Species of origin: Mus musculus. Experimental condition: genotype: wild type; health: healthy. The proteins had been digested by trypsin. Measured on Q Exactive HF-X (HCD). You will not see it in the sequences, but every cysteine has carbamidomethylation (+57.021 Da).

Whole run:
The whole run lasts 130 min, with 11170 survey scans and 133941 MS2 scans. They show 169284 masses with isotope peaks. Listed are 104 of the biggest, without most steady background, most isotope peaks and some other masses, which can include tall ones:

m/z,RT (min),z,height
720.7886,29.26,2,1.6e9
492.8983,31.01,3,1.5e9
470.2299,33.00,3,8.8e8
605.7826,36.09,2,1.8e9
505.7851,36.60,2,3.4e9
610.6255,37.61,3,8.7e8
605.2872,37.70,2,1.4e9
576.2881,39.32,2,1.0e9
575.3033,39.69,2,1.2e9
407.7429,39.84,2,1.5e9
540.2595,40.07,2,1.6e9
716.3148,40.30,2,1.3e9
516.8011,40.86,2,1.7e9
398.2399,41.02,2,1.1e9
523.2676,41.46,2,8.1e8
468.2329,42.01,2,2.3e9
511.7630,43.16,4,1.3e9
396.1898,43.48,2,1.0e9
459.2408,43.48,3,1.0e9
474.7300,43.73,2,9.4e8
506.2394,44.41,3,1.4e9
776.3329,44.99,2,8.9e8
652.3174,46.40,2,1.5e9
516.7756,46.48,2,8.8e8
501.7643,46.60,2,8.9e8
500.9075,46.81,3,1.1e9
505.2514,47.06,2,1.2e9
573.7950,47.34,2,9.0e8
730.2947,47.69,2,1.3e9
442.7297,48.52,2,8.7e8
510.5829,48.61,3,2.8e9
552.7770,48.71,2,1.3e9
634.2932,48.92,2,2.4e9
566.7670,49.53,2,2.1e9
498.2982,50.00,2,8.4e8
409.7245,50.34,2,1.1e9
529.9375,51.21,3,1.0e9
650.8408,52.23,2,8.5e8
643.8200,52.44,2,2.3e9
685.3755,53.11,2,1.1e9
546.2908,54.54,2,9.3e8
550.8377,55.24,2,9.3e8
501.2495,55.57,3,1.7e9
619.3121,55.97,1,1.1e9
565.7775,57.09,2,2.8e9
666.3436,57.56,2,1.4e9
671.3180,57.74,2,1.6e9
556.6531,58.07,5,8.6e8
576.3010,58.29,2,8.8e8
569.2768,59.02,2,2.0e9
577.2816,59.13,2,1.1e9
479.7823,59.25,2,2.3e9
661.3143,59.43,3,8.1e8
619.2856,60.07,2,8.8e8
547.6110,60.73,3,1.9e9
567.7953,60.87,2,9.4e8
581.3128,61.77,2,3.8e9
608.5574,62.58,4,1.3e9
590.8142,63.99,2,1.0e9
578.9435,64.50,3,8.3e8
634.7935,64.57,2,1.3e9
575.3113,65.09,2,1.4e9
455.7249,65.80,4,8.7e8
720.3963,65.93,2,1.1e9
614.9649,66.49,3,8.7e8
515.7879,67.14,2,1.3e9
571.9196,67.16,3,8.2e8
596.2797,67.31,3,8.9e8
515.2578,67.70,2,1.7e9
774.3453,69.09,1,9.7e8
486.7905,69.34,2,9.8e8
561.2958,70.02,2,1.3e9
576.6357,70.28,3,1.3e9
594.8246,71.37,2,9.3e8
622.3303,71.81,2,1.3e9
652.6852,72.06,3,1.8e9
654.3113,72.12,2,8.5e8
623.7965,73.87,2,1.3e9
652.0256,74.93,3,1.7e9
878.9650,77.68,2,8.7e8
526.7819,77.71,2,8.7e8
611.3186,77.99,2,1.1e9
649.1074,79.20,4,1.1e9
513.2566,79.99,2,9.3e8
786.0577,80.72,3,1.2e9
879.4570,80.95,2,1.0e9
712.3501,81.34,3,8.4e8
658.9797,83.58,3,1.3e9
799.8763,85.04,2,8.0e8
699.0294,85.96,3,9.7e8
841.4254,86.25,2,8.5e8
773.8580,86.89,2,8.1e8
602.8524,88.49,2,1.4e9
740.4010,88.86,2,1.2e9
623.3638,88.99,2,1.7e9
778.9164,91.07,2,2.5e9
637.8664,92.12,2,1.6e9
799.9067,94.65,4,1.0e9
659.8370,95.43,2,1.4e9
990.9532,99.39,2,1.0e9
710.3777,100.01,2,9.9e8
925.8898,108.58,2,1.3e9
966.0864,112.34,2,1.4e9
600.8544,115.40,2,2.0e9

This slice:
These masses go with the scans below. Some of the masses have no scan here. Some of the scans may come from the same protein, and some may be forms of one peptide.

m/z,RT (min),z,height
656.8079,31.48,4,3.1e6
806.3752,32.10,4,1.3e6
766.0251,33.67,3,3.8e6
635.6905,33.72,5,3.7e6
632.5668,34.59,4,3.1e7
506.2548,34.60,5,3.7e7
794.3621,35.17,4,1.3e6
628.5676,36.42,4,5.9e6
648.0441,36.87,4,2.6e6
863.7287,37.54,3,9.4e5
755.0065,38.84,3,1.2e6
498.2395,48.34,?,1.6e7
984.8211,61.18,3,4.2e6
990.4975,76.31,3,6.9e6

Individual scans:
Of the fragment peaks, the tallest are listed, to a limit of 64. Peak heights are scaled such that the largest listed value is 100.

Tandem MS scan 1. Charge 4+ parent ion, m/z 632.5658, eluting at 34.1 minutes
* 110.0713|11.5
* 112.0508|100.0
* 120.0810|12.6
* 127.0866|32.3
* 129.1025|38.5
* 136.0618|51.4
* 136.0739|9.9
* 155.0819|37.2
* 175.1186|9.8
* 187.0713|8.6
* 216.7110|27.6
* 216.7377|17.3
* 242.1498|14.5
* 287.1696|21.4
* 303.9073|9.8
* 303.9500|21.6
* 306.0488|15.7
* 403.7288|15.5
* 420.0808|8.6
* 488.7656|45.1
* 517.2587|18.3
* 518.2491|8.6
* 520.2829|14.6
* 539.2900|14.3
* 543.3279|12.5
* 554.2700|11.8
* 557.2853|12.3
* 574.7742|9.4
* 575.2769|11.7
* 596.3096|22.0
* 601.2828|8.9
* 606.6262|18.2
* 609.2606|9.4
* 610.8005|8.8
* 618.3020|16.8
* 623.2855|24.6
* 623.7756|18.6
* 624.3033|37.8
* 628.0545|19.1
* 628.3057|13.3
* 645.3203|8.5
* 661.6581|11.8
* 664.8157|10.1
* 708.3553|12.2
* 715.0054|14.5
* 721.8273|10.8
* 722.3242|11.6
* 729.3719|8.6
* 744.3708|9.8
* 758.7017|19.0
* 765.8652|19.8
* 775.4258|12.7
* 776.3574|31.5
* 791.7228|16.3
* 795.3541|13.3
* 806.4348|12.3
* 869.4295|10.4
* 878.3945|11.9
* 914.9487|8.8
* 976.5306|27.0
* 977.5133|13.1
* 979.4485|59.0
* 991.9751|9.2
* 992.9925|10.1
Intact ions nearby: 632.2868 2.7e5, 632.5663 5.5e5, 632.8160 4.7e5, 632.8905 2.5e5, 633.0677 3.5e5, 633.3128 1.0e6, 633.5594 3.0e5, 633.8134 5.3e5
Best hit: GPVGPHGPP[Oxidation]GKDGTSGHP[Oxidation]GPIGPP[Oxidation]GPR 65%
Source protein: Collagen alpha-1(III) chain (Col3a1, P08121), if the peptide is right
Interpreted peaks: [(175.1186, "y1"), (539.2900, "y5"), (596.3096, "y6"), (403.7288, "y8^2+"), (976.5306, "y10"), (488.7656, "y10^2+"), (557.2853, "y11^2+"), (708.3553, "y15^2+"), (765.8652, "y16^2+"), (914.9487, "y19^2+"), (991.9751, "y21^2+"), (661.6581, "y21^3+"), (758.7017, "y24^3+"), (791.7228, "y25^3+"), (155.0819, "b2"), (869.4295, "b10"), (776.3574, "b17^2+"), (127.0866, "a2"), (628.0545, "parent-18^4+"), (628.3057, "parent-17^4+"), (110.0713, "imm H")]

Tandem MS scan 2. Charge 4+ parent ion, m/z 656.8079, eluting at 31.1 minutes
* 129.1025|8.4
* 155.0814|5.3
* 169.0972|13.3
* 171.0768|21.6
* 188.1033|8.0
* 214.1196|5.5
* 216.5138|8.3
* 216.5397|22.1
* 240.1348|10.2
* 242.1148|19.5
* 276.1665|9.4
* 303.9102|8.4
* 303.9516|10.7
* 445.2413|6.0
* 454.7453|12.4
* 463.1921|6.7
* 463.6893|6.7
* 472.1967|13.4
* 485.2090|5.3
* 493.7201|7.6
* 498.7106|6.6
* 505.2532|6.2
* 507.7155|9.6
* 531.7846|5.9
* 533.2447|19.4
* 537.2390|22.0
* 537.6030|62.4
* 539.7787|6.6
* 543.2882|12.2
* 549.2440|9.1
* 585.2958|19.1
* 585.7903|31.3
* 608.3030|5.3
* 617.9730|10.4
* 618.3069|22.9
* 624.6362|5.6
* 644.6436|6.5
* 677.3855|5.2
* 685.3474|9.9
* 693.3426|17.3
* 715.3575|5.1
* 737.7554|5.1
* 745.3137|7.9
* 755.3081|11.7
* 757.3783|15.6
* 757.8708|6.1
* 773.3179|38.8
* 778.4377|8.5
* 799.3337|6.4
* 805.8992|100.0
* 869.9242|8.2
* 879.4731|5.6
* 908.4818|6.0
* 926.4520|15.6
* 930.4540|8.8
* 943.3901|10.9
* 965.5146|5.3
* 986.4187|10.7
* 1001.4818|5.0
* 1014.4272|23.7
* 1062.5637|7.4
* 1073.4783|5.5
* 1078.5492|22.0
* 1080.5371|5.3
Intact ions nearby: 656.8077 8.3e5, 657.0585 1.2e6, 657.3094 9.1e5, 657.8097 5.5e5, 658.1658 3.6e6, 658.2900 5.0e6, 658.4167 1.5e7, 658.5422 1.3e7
Best hit: GDRGENGSP[Oxidation]GAPGAP[Oxidation]GHP[Oxidation]GPP[Oxidation]GPVGPSGK 30%
Source protein: Collagen alpha-1(III) chain (Col3a1, P08121), if the peptide is right
Interpreted peaks: [(445.2413, "y5"), (908.4818, "y10"), (454.7453, "y10^2+"), (965.5146, "y11"), (1078.5492, "y12"), (539.7787, "y12^2+"), (608.3030, "y13^2+"), (693.3426, "y15^2+"), (757.3783, "y17^2+"), (505.2532, "y17^3+"), (805.8992, "y18^2+"), (537.6030, "y18^3+"), (869.9242, "y20^2+"), (926.4520, "y21^2+"), (617.9730, "y21^3+"), (773.3179, "b8"), (943.3901, "b10"), (472.1967, "b10^2+"), (1014.4272, "b11"), (507.7155, "b11^2+"), (129.1025, "y1-18"), (214.1196, "y5-18^2+"), (755.3081, "b8-18"), (463.1921, "b10-18^2+"), (463.6893, "b10-17^2+"), (498.7106, "b11-18^2+"), (155.0814, "int PG"), (169.0972, "int AP"), (171.0768, "int P[Oxidation]G"), (242.1148, "int P[Oxidation]GA"), (533.2447, "int PGAP[Oxidation]GH"), (618.3069, "y21^3+ isotope")]

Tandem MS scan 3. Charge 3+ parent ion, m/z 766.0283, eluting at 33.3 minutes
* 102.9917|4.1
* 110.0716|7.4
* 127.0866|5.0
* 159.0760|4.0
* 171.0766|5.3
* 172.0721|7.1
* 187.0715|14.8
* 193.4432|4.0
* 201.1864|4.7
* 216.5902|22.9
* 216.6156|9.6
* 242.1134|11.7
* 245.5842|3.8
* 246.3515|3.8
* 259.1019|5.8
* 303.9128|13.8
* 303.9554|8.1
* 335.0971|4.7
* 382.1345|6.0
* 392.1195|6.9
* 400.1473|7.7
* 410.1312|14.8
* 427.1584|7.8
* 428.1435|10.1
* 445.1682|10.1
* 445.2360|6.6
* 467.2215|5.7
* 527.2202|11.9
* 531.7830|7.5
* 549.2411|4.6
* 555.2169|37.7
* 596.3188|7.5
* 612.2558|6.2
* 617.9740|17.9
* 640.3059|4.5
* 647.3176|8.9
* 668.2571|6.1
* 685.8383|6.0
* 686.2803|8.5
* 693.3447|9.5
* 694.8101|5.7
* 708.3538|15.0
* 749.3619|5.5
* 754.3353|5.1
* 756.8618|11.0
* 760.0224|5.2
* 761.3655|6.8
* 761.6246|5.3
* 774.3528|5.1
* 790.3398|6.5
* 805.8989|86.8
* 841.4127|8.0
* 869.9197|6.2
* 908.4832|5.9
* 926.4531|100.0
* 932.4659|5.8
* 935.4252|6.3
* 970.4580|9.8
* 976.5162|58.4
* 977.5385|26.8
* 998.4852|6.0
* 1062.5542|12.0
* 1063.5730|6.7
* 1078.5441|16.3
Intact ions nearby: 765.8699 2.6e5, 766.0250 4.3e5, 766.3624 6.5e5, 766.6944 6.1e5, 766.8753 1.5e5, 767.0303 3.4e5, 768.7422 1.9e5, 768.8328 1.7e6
Best hit: GENGSP[Oxidation]GAPGAP[Oxidation]GHP[Oxidation]GPP[Oxidation]GPVGPSGK 25%; GENGSP[Oxidation]GAP[Oxidation]GAP[Oxidation]GHPGPP[Oxidation]GPVGPSGK 5%
These differ only in where the modification sits.
Source protein: Collagen alpha-1(III) chain (Col3a1, P08121), if the peptide is right
Interpreted peaks (best match): [(445.2360, "y5"), (908.4832, "y10"), (1078.5441, "y12"), (693.3447, "y15^2+"), (805.8989, "y18^2+"), (841.4127, "y19^2+"), (869.9197, "y20^2+"), (926.4531, "y21^2+"), (998.4852, "y23^2+"), (187.0715, "b2"), (445.1682, "b5"), (686.2803, "b8"), (427.1584, "b5-18"), (428.1435, "b5-17"), (668.2571, "b8-18"), (159.0760, "a2"), (760.0224, "parent-18^3+"), (171.0766, "int P[Oxidation]G"), (172.0721, "int NG"), (242.1134, "int P[Oxidation]GA"), (259.1019, "int NGS"), (467.2215, "int P[Oxidation]GAPGA"), (110.0716, "imm H")]

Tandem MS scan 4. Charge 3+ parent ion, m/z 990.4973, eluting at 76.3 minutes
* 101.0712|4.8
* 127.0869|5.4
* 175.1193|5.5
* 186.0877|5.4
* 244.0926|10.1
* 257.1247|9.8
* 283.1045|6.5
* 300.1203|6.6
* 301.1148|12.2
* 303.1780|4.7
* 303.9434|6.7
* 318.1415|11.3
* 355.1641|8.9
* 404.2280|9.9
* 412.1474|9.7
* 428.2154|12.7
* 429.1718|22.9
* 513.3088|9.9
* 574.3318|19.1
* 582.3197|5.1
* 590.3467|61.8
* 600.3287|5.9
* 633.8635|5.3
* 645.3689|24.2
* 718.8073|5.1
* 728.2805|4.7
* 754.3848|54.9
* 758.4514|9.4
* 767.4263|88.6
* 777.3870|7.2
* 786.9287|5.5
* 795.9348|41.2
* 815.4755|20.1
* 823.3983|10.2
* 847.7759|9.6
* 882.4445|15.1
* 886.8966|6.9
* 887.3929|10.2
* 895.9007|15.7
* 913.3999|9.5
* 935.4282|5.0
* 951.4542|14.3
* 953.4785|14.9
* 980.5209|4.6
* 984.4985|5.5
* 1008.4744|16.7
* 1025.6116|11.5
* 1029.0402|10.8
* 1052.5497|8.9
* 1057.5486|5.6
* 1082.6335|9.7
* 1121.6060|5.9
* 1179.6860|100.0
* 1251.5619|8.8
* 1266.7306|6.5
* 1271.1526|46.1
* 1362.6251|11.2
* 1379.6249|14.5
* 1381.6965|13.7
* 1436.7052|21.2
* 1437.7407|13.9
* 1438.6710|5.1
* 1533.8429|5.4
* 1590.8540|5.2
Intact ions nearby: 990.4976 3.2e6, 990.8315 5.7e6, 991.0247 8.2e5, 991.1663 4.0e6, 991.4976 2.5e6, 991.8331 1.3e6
Best hit: GDAGQP[Oxidation]GEKGPP[Oxidation]GAQGPP[Oxidation]GSPGPLGIAGLTGAR 70%
Source protein: Collagen alpha-1(III) chain (Col3a1, P08121), if the peptide is right
Interpreted peaks: [(175.1193, "y1"), (303.1780, "y3"), (404.2280, "y4"), (574.3318, "y6"), (645.3689, "y7"), (758.4514, "y8"), (815.4755, "y9"), (1025.6116, "y11"), (513.3088, "y11^2+"), (1082.6335, "y12"), (1179.6860, "y13"), (590.3467, "y13^2+"), (1266.7306, "y14"), (633.8635, "y14^2+"), (1533.8429, "y17"), (767.4263, "y17^2+"), (1590.8540, "y18"), (795.9348, "y18^2+"), (980.5209, "y22^2+"), (1029.0402, "y23^2+"), (1057.5486, "y24^2+"), (1121.6060, "y25^2+"), (1271.1526, "y28^2+"), (244.0926, "b3"), (301.1148, "b4"), (429.1718, "b5"), (728.2805, "b8"), (913.3999, "b10"), (1251.5619, "b14"), (1379.6249, "b15"), (895.9007, "b20^2+"), (786.9287, "y18-18^2+"), (283.1045, "b4-18"), (412.1474, "b5-17"), (886.8966, "b20-18^2+"), (887.3929, "b20-17^2+"), (935.4282, "b21-18^2+"), (984.4985, "parent-18^3+"), (186.0877, "int GQ"), (257.1247, "int AGQ"), (300.1203, "int P[Oxidation]GE"), (355.1641, "int PP[Oxidation]GS"), (428.2154, "int P[Oxidation]GEK"), (101.0712, "imm Q")]

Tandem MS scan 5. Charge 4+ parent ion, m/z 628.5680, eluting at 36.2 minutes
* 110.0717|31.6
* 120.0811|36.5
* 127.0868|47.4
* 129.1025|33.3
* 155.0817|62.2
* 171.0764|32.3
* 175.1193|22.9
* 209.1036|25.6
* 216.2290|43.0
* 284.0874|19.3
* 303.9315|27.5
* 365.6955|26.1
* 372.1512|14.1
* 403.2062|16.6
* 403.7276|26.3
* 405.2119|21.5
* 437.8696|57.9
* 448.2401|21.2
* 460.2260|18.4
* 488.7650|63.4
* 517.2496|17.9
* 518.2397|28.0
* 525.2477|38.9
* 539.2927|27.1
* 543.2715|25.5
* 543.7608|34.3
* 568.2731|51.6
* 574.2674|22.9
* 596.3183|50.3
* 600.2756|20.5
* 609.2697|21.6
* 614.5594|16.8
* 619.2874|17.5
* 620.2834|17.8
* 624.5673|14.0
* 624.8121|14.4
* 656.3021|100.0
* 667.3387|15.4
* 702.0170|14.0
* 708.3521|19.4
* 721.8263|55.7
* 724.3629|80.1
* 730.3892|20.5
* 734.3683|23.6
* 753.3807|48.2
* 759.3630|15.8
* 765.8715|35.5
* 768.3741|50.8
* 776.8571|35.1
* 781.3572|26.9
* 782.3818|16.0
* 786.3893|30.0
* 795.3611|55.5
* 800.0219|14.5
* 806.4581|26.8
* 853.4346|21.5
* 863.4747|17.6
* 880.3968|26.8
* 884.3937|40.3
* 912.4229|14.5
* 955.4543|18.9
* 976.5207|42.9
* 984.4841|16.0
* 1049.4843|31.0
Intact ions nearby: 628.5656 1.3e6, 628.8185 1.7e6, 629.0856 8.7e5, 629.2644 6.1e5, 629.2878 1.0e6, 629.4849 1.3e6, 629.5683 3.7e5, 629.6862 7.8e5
Best hit: GPVGPHGPPGKDGTSGHP[Oxidation]GPIGPP[Oxidation]GPR 65%
Source protein: Collagen alpha-1(III) chain (Col3a1, P08121), if the peptide is right
Interpreted peaks: [(175.1193, "y1"), (539.2927, "y5"), (596.3183, "y6"), (806.4581, "y8"), (403.7276, "y8^2+"), (863.4747, "y9"), (976.5207, "y10"), (488.7650, "y10^2+"), (708.3521, "y15^2+"), (765.8715, "y16^2+"), (702.0170, "y22^3+"), (734.3683, "y23^3+"), (753.3807, "y24^3+"), (786.3893, "y25^3+"), (155.0817, "b2"), (853.4346, "b10"), (768.3741, "b17^2+"), (759.3630, "b17-18^2+"), (127.0868, "a2"), (543.2715, "int PHGPPG"), (110.0717, "imm H")]

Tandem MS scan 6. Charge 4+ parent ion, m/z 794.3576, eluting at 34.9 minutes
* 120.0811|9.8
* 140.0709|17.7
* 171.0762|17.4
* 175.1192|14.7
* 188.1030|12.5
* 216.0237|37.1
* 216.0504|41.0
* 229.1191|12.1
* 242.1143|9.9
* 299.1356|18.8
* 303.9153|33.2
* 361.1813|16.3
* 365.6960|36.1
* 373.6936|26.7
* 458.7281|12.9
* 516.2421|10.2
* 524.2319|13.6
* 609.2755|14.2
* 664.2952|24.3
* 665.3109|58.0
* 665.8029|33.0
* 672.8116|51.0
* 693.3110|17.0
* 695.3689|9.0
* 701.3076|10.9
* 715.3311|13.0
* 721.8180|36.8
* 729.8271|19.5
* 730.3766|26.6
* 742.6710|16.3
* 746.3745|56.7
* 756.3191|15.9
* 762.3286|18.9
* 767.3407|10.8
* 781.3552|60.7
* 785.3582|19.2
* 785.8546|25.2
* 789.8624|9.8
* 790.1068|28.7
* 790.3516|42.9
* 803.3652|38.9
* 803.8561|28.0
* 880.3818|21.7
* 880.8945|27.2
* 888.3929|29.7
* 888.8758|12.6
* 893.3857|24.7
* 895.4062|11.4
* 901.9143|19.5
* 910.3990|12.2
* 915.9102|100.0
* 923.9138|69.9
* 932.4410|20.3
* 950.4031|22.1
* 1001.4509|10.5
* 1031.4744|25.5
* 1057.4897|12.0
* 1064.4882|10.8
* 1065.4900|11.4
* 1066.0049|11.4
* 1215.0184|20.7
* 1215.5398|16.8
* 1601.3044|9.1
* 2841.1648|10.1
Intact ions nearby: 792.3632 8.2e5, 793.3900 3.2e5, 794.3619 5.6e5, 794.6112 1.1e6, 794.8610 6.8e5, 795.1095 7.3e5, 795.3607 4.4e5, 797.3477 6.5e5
Best hit: GGP[Oxidation]GERGEHGPP[Oxidation]GP[Oxidation]AGFP[Oxidation]GAP[Oxidation]GQNGEP[Oxidation]GAKGER 35%
Source protein: Collagen alpha-1(III) chain (Col3a1, P08121), if the peptide is right
Interpreted peaks: [(175.1192, "y1"), (361.1813, "y3"), (730.3766, "y7"), (365.6960, "y7^2+"), (458.7281, "y9^2+"), (785.3582, "y16^2+"), (1064.4882, "y22^2+"), (756.3191, "b8"), (893.3857, "b9"), (950.4031, "b10"), (524.2319, "b11^2+"), (609.2755, "b13^2+"), (665.8029, "b14^2+"), (701.3076, "b15^2+"), (729.8271, "b16^2+"), (803.3652, "b17^2+"), (888.3929, "b19^2+"), (923.9138, "b20^2+"), (789.8624, "parent-18^4+"), (790.1068, "parent-17^4+"), (242.1143, "int GP[Oxidation]A"), (299.1356, "int P[Oxidation]GQ"), (120.0811, "imm F"), (785.8546, "y16^2+ isotope"), (790.3516, "parent-17^4+ isotope")]

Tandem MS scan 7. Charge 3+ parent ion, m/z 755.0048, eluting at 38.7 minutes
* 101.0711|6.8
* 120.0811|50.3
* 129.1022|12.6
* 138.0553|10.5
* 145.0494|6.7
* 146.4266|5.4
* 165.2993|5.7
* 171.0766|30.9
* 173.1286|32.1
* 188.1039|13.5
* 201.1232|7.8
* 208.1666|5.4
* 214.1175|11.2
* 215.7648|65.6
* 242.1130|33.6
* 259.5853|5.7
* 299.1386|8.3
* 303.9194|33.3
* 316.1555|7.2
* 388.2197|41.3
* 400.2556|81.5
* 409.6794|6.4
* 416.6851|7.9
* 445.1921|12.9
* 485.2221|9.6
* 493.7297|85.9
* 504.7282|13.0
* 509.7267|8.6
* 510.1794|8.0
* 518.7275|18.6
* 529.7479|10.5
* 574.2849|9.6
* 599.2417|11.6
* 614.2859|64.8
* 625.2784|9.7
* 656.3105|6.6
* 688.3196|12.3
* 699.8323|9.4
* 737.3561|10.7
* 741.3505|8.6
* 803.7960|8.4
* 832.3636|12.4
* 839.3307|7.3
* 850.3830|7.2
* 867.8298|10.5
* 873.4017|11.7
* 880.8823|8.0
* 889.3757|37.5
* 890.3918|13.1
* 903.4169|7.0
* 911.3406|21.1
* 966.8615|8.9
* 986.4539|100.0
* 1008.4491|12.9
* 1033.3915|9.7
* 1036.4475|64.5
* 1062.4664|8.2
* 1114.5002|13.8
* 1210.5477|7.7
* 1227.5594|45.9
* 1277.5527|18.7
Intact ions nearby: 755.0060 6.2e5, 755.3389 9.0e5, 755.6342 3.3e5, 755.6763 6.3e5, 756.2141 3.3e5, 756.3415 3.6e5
Best hit: GEHGPP[Oxidation]GP[Oxidation]AGFP[Oxidation]GAP[Oxidation]GQNGEP[Oxidation]GAK 20%; GEHGP[Oxidation]P[Oxidation]GPAGFP[Oxidation]GAP[Oxidation]GQNGEP[Oxidation]GAK 20%
These differ only in where the modification sits.
Source protein: Collagen alpha-1(III) chain (Col3a1, P08121), if the peptide is right
Interpreted peaks (best match): [(388.2197, "y4"), (574.2849, "y6"), (688.3196, "y7"), (873.4017, "y9"), (986.4539, "y10"), (493.7297, "y10^2+"), (1114.5002, "y12"), (1227.5594, "y13"), (614.2859, "y13^2+"), (832.3636, "b9"), (416.6851, "b9^2+"), (889.3757, "b10"), (445.1921, "b10^2+"), (1036.4475, "b11"), (518.7275, "b11^2+"), (1277.5527, "b14"), (129.1022, "y1-18"), (201.1232, "y2-17"), (485.2221, "y10-17^2+"), (1210.5477, "y13-17"), (509.7267, "b11-18^2+"), (1008.4491, "a11"), (171.0766, "int P[Oxidation]G"), (242.1130, "int GP[Oxidation]A"), (599.2417, "int P[Oxidation]GQNGE"), (101.0711, "imm Q"), (120.0811, "imm F")]

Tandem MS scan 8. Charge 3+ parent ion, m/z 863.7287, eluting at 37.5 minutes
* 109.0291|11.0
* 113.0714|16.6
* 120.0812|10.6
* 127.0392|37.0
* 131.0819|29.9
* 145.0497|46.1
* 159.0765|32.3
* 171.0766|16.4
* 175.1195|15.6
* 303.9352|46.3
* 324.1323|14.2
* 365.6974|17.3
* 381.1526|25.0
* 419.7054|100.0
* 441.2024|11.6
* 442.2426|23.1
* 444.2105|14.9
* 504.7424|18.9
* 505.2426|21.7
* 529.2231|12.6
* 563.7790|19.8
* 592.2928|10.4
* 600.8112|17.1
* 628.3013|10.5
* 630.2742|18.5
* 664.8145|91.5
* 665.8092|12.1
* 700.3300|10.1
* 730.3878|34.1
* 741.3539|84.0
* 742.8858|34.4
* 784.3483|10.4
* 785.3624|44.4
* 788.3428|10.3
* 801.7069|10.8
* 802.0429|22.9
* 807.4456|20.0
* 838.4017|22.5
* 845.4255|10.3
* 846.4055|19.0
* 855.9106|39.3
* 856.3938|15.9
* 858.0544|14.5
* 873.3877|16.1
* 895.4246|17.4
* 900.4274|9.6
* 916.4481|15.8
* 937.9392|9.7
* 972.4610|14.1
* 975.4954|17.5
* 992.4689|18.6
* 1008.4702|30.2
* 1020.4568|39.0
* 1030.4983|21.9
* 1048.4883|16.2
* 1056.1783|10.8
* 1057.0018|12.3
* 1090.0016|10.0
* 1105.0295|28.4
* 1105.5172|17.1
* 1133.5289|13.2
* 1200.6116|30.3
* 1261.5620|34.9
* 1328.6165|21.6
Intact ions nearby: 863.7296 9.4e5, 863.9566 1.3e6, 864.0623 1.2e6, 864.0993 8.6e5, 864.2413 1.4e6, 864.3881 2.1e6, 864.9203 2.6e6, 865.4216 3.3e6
Best hit: GEHGPP[Oxidation]GPAGFP[Oxidation]GAP[Oxidation]GQNGEP[Oxidation]GAKGER 25%; GEHGP[Oxidation]PGPAGFP[Oxidation]GAP[Oxidation]GQNGEP[Oxidation]GAKGER 10%
These differ only in where the modification sits.
Source protein: Collagen alpha-1(III) chain (Col3a1, P08121), if the peptide is right
Interpreted peaks (best match): [(175.1195, "y1"), (730.3878, "y7"), (365.6974, "y7^2+"), (916.4481, "y9"), (1030.4983, "y10"), (1328.6165, "y13"), (664.8145, "y13^2+"), (700.3300, "y14^2+"), (785.3624, "y16^2+"), (1105.0295, "y23^2+"), (1133.5289, "y24^2+"), (801.7069, "y25^3+"), (324.1323, "b3"), (381.1526, "b4"), (873.3877, "b10"), (1020.4568, "b11"), (1261.5620, "b14"), (159.0765, "a2"), (858.0544, "parent-17^3+"), (120.0812, "imm F"), (802.0429, "y25^3+ isotope")]

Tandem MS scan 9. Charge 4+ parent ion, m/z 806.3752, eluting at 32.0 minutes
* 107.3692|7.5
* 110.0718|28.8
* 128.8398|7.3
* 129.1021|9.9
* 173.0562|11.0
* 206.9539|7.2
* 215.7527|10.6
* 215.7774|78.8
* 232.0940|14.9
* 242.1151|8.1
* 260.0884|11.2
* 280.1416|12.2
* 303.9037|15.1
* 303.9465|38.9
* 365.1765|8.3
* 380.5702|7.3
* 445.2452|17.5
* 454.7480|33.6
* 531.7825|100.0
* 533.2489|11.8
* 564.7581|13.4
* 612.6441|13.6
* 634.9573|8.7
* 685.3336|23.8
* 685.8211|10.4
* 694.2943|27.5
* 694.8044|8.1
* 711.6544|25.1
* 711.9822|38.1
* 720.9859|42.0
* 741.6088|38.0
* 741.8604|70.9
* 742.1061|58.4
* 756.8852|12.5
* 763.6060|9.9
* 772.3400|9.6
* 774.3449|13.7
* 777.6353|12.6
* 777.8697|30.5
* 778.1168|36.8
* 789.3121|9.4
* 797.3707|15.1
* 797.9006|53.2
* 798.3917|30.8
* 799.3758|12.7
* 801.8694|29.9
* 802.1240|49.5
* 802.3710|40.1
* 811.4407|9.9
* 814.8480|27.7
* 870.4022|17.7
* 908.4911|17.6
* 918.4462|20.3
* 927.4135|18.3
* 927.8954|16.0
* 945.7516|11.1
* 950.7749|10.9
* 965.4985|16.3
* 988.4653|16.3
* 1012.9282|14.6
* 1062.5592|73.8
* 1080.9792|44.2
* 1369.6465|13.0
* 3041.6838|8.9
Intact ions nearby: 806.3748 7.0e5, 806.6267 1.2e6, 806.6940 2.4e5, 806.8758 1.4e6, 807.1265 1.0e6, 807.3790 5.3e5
Best hit: DGSP[Oxidation]GGKGDRGENGSP[Oxidation]GAPGAP[Oxidation]GHPGPP[Oxidation]GPVGPSGK 30%
Source protein: Collagen alpha-1(III) chain (Col3a1, P08121), if the peptide is right
Interpreted peaks: [(445.2452, "y5"), (811.4407, "y9"), (908.4911, "y10"), (454.7480, "y10^2+"), (965.4985, "y11"), (1062.5592, "y12"), (531.7825, "y12^2+"), (685.3336, "y15^2+"), (797.9006, "y18^2+"), (918.4462, "y21^2+"), (612.6441, "y21^3+"), (950.7749, "y32^3+"), (988.4653, "y33^3+"), (741.6088, "y33^4+"), (173.0562, "b2"), (260.0884, "b3"), (694.2943, "b15^2+"), (814.8480, "b18^2+"), (927.4135, "b21^2+"), (1080.9792, "b24^2+"), (720.9859, "b24^3+"), (772.3400, "b26^3+"), (945.7516, "b32^3+"), (129.1021, "y1-18"), (232.0940, "a3"), (801.8694, "parent-18^4+"), (802.1240, "parent-17^4+"), (242.1151, "int P[Oxidation]GA"), (533.2489, "int PGAP[Oxidation]GH"), (110.0718, "imm H"), (741.8604, "y33^4+ isotope"), (742.1061, "y33^4+ 2nd isotope"), (802.3710, "parent-17^4+ isotope")]

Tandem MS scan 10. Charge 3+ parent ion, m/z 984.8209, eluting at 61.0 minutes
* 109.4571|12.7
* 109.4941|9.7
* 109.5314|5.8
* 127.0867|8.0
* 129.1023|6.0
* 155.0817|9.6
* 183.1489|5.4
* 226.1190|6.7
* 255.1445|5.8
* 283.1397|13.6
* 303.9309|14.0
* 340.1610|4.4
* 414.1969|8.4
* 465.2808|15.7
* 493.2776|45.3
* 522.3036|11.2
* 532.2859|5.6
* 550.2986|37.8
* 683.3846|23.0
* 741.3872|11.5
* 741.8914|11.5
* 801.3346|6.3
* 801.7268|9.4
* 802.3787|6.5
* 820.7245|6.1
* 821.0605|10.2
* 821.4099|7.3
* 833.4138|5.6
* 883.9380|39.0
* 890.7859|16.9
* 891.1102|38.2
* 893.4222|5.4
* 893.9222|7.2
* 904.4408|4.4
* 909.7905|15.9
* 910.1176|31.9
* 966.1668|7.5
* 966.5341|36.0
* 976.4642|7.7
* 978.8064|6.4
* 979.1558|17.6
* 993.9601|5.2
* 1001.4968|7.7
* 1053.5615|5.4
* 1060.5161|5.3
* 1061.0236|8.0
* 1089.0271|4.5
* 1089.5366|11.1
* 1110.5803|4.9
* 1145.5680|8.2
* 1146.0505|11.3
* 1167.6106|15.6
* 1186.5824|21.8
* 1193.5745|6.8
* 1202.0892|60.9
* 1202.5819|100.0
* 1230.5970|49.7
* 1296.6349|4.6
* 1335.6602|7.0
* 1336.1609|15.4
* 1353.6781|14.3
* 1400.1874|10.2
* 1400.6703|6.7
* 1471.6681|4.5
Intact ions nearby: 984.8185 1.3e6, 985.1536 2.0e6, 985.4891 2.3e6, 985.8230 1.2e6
Best hit: GPAGPIGP[Oxidation]P[Oxidation]GPAGQP[Oxidation]GDKGEGGSP[Oxidation]GLP[Oxidation]GIAGPR 70%
Source protein: Collagen alpha-1(III) chain (Col3a1, P08121), if the peptide is right
Interpreted peaks: [(683.3846, "y7"), (966.5341, "y10"), (1053.5615, "y11"), (1110.5803, "y12"), (1167.6106, "y13"), (1296.6349, "y14"), (1353.6781, "y15"), (741.3872, "y16^2+"), (883.9380, "y19^2+"), (976.4642, "y21^2+"), (1060.5161, "y23^2+"), (1089.0271, "y24^2+"), (1145.5680, "y25^2+"), (1202.0892, "y26^2+"), (1230.5970, "y27^2+"), (1335.6602, "y29^2+"), (155.0817, "b2"), (226.1190, "b3"), (283.1397, "b4"), (493.2776, "b6"), (550.2986, "b7"), (833.4138, "b10"), (1001.4968, "b12"), (1186.5824, "b14"), (1471.6681, "b17"), (893.4222, "b20^2+"), (993.9601, "b23^2+"), (255.1445, "y2-17"), (1193.5745, "y26-17^2+"), (532.2859, "b7-18"), (127.0867, "a2"), (465.2808, "a6"), (522.3036, "a7"), (978.8064, "parent-18^3+"), (979.1558, "parent-17^3+"), (414.1969, "int P[Oxidation]GDK"), (741.8914, "y16^2+ isotope"), (893.9222, "b20^2+ isotope"), (1061.0236, "y23^2+ isotope"), (1089.5366, "y24^2+ isotope"), (1202.5819, "y26^2+ isotope"), (1336.1609, "y29^2+ isotope")]

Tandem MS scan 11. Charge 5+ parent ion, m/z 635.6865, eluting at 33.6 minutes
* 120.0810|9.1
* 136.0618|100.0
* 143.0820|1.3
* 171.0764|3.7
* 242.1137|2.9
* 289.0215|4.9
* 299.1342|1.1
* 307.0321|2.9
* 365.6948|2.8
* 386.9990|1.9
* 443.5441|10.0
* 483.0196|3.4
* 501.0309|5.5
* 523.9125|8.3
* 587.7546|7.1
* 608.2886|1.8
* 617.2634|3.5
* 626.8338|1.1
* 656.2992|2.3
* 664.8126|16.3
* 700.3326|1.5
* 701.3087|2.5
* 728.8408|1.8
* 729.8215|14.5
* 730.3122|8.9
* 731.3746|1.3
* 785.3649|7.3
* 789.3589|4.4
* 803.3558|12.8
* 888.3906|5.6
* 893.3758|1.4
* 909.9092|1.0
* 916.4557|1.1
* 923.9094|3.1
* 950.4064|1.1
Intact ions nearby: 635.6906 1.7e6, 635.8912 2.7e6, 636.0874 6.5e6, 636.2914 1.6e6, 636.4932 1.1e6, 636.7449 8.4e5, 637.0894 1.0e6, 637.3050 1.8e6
Best hit: GGP[Oxidation]GERGEHGP[Oxidation]P[Oxidation]GPAGFP[Oxidation]GAP[Oxidation]GQNGEP[Oxidation]GAKGER 30%; GGP[Oxidation]GERGEHGPP[Oxidation]GP[Oxidation]AGFP[Oxidation]GAP[Oxidation]GQNGEP[Oxidation]GAKGER 5%
These differ only in where the modification sits.
Source protein: Collagen alpha-1(III) chain (Col3a1, P08121), if the peptide is right
Interpreted peaks (best match): [(365.6948, "y7^2+"), (916.4557, "y9"), (608.2886, "y12^2+"), (664.8126, "y13^2+"), (443.5441, "y13^3+"), (700.3326, "y14^2+"), (728.8408, "y15^2+"), (785.3649, "y16^2+"), (523.9125, "y16^3+"), (950.4064, "b10"), (617.2634, "b13^2+"), (701.3087, "b15^2+"), (729.8215, "b16^2+"), (803.3558, "b17^2+"), (888.3906, "b19^2+"), (923.9094, "b20^2+"), (656.2992, "y13-17^2+"), (143.0820, "int GP[Oxidation]-28"), (171.0764, "int GP[Oxidation]"), (242.1137, "int P[Oxidation]GA"), (299.1342, "int P[Oxidation]GQ"), (120.0810, "imm F")]

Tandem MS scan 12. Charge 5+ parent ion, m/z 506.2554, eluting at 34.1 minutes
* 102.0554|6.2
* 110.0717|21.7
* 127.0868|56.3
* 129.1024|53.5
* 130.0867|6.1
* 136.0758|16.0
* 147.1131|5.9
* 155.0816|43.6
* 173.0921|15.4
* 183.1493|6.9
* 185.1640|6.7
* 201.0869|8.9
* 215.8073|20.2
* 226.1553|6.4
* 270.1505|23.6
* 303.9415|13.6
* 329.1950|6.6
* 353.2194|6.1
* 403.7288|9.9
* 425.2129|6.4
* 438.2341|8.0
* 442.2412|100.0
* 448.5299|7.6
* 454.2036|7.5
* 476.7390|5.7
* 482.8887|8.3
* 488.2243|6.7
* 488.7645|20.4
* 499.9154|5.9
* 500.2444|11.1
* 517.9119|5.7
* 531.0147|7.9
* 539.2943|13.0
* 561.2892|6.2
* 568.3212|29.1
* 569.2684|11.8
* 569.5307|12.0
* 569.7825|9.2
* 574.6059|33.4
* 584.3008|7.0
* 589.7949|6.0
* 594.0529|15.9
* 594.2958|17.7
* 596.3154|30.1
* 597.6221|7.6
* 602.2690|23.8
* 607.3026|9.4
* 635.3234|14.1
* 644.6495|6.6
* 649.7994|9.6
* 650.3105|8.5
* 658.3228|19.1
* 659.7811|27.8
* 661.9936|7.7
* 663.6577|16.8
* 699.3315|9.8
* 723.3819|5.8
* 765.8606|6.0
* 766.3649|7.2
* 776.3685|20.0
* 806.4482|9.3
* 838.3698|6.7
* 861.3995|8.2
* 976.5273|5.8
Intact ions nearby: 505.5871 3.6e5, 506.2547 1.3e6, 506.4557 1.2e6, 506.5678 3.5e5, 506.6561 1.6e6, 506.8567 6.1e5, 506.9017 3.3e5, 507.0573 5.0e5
Best hit: GPVGPHGPP[Oxidation]GKDGTSGHP[Oxidation]GPIGPP[Oxidation]GPR 35%
Source protein: Collagen alpha-1(III) chain (Col3a1, P08121), if the peptide is right
Interpreted peaks: [(329.1950, "y3"), (442.2412, "y4"), (539.2943, "y5"), (270.1505, "y5^2+"), (596.3154, "y6"), (806.4482, "y8"), (403.7288, "y8^2+"), (976.5273, "y10"), (488.7645, "y10^2+"), (765.8606, "y16^2+"), (155.0816, "b2"), (776.3685, "b17^2+"), (517.9119, "b17^3+"), (861.3995, "b19^2+"), (574.6059, "b19^3+"), (644.6495, "b21^3+"), (663.6577, "b22^3+"), (425.2129, "y4-17"), (584.3008, "b7-18"), (699.3315, "b16-17^2+"), (127.0868, "a2"), (226.1553, "a3"), (438.2341, "int P[Oxidation]GPIG"), (110.0717, "imm H"), (766.3649, "y16^2+ isotope")]

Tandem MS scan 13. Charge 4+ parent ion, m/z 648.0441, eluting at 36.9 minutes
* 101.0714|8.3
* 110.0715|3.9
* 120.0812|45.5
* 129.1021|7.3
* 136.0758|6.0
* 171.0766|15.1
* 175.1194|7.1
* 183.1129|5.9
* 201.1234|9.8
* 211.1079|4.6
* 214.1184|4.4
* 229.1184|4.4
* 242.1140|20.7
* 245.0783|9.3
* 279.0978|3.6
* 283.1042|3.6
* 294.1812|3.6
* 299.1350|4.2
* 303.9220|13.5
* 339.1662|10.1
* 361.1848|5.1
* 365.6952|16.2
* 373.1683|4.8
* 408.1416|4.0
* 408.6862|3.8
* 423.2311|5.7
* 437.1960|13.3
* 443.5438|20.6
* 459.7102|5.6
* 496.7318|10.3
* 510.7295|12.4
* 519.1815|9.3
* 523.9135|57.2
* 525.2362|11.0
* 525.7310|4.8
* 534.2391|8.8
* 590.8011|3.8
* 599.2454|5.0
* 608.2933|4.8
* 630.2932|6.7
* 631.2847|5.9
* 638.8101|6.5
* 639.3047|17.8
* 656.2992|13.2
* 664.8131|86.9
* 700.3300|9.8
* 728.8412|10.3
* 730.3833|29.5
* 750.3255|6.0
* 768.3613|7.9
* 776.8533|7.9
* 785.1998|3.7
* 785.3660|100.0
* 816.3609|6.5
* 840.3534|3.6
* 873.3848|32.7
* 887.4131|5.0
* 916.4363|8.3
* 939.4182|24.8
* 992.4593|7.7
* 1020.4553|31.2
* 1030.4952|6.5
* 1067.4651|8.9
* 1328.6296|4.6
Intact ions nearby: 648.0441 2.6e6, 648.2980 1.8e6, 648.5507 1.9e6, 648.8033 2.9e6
Best hit: GEHGPP[Oxidation]GPAGFP[Oxidation]GAP[Oxidation]GQNGEP[Oxidation]GAKGER 35%
Source protein: Collagen alpha-1(III) chain (Col3a1, P08121), if the peptide is right
Interpreted peaks: [(175.1194, "y1"), (361.1848, "y3"), (730.3833, "y7"), (365.6952, "y7^2+"), (916.4363, "y9"), (1030.4952, "y10"), (608.2933, "y12^2+"), (1328.6296, "y13"), (664.8131, "y13^2+"), (443.5438, "y13^3+"), (700.3300, "y14^2+"), (728.8412, "y15^2+"), (785.3660, "y16^2+"), (523.9135, "y16^3+"), (887.4131, "y18^2+"), (373.1683, "b8^2+"), (816.3609, "b9"), (408.6862, "b9^2+"), (873.3848, "b10"), (437.1960, "b10^2+"), (1020.4553, "b11"), (510.7295, "b11^2+"), (631.2847, "b14^2+"), (656.2992, "y13-17^2+"), (776.8533, "y16-17^2+"), (992.4593, "a11"), (171.0766, "int P[Oxidation]G"), (183.1129, "int PP[Oxidation]-28"), (211.1079, "int PP[Oxidation]"), (242.1140, "int P[Oxidation]GA"), (299.1350, "int P[Oxidation]GQ"), (339.1662, "int P[Oxidation]GPA"), (599.2454, "int P[Oxidation]GQNGE"), (101.0714, "imm Q"), (110.0715, "imm H"), (120.0812, "imm F")]

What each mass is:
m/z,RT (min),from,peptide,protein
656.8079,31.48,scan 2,GDRGENGSP[Oxidation]GAPGAP[Oxidation]GHP[Oxidation]GPP[Oxidation]GPVGPSGK (only a guess),"Col3a1, if the peptide is right"
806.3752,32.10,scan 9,DGSP[Oxidation]GGKGDRGENGSP[Oxidation]GAPGAP[Oxidation]GHPGPP[Oxidation]GPVGPSGK (only a guess),"Col3a1, if the peptide is right"
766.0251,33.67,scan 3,GENGSP[Oxidation]GAPGAP[Oxidation]GHP[Oxidation]GPP[Oxidation]GPVGPSGK (only a guess),"Col3a1, if the peptide is right"
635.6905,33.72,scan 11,GGP[Oxidation]GERGEHGP[Oxidation]P[Oxidation]GPAGFP[Oxidation]GAP[Oxidation]GQNGEP[Oxidation]GAKGER (only a guess),"Col3a1, if the peptide is right"
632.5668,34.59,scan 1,GPVGPHGPP[Oxidation]GKDGTSGHP[Oxidation]GPIGPP[Oxidation]GPR (uncertain),"Col3a1, if the peptide is right"
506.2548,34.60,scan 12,GPVGPHGPP[Oxidation]GKDGTSGHP[Oxidation]GPIGPP[Oxidation]GPR (only a guess),"Col3a1, if the peptide is right"
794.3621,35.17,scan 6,GGP[Oxidation]GERGEHGPP[Oxidation]GP[Oxidation]AGFP[Oxidation]GAP[Oxidation]GQNGEP[Oxidation]GAKGER (only a guess),"Col3a1, if the peptide is right"
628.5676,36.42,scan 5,GPVGPHGPPGKDGTSGHP[Oxidation]GPIGPP[Oxidation]GPR (uncertain),"Col3a1, if the peptide is right"
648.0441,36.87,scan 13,GEHGPP[Oxidation]GPAGFP[Oxidation]GAP[Oxidation]GQNGEP[Oxidation]GAKGER (only a guess),"Col3a1, if the peptide is right"
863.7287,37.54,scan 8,GEHGPP[Oxidation]GPAGFP[Oxidation]GAP[Oxidation]GQNGEP[Oxidation]GAKGER (only a guess),"Col3a1, if the peptide is right"
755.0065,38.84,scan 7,GEHGPP[Oxidation]GP[Oxidation]AGFP[Oxidation]GAP[Oxidation]GQNGEP[Oxidation]GAK (only a guess),"Col3a1, if the peptide is right"
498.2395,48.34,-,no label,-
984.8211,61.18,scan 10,GPAGPIGP[Oxidation]P[Oxidation]GPAGQP[Oxidation]GDKGEGGSP[Oxidation]GLP[Oxidation]GIAGPR (uncertain),"Col3a1, if the peptide is right"
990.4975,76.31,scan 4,GDAGQP[Oxidation]GEKGPP[Oxidation]GAQGPP[Oxidation]GSPGPLGIAGLTGAR (uncertain),"Col3a1, if the peptide is right"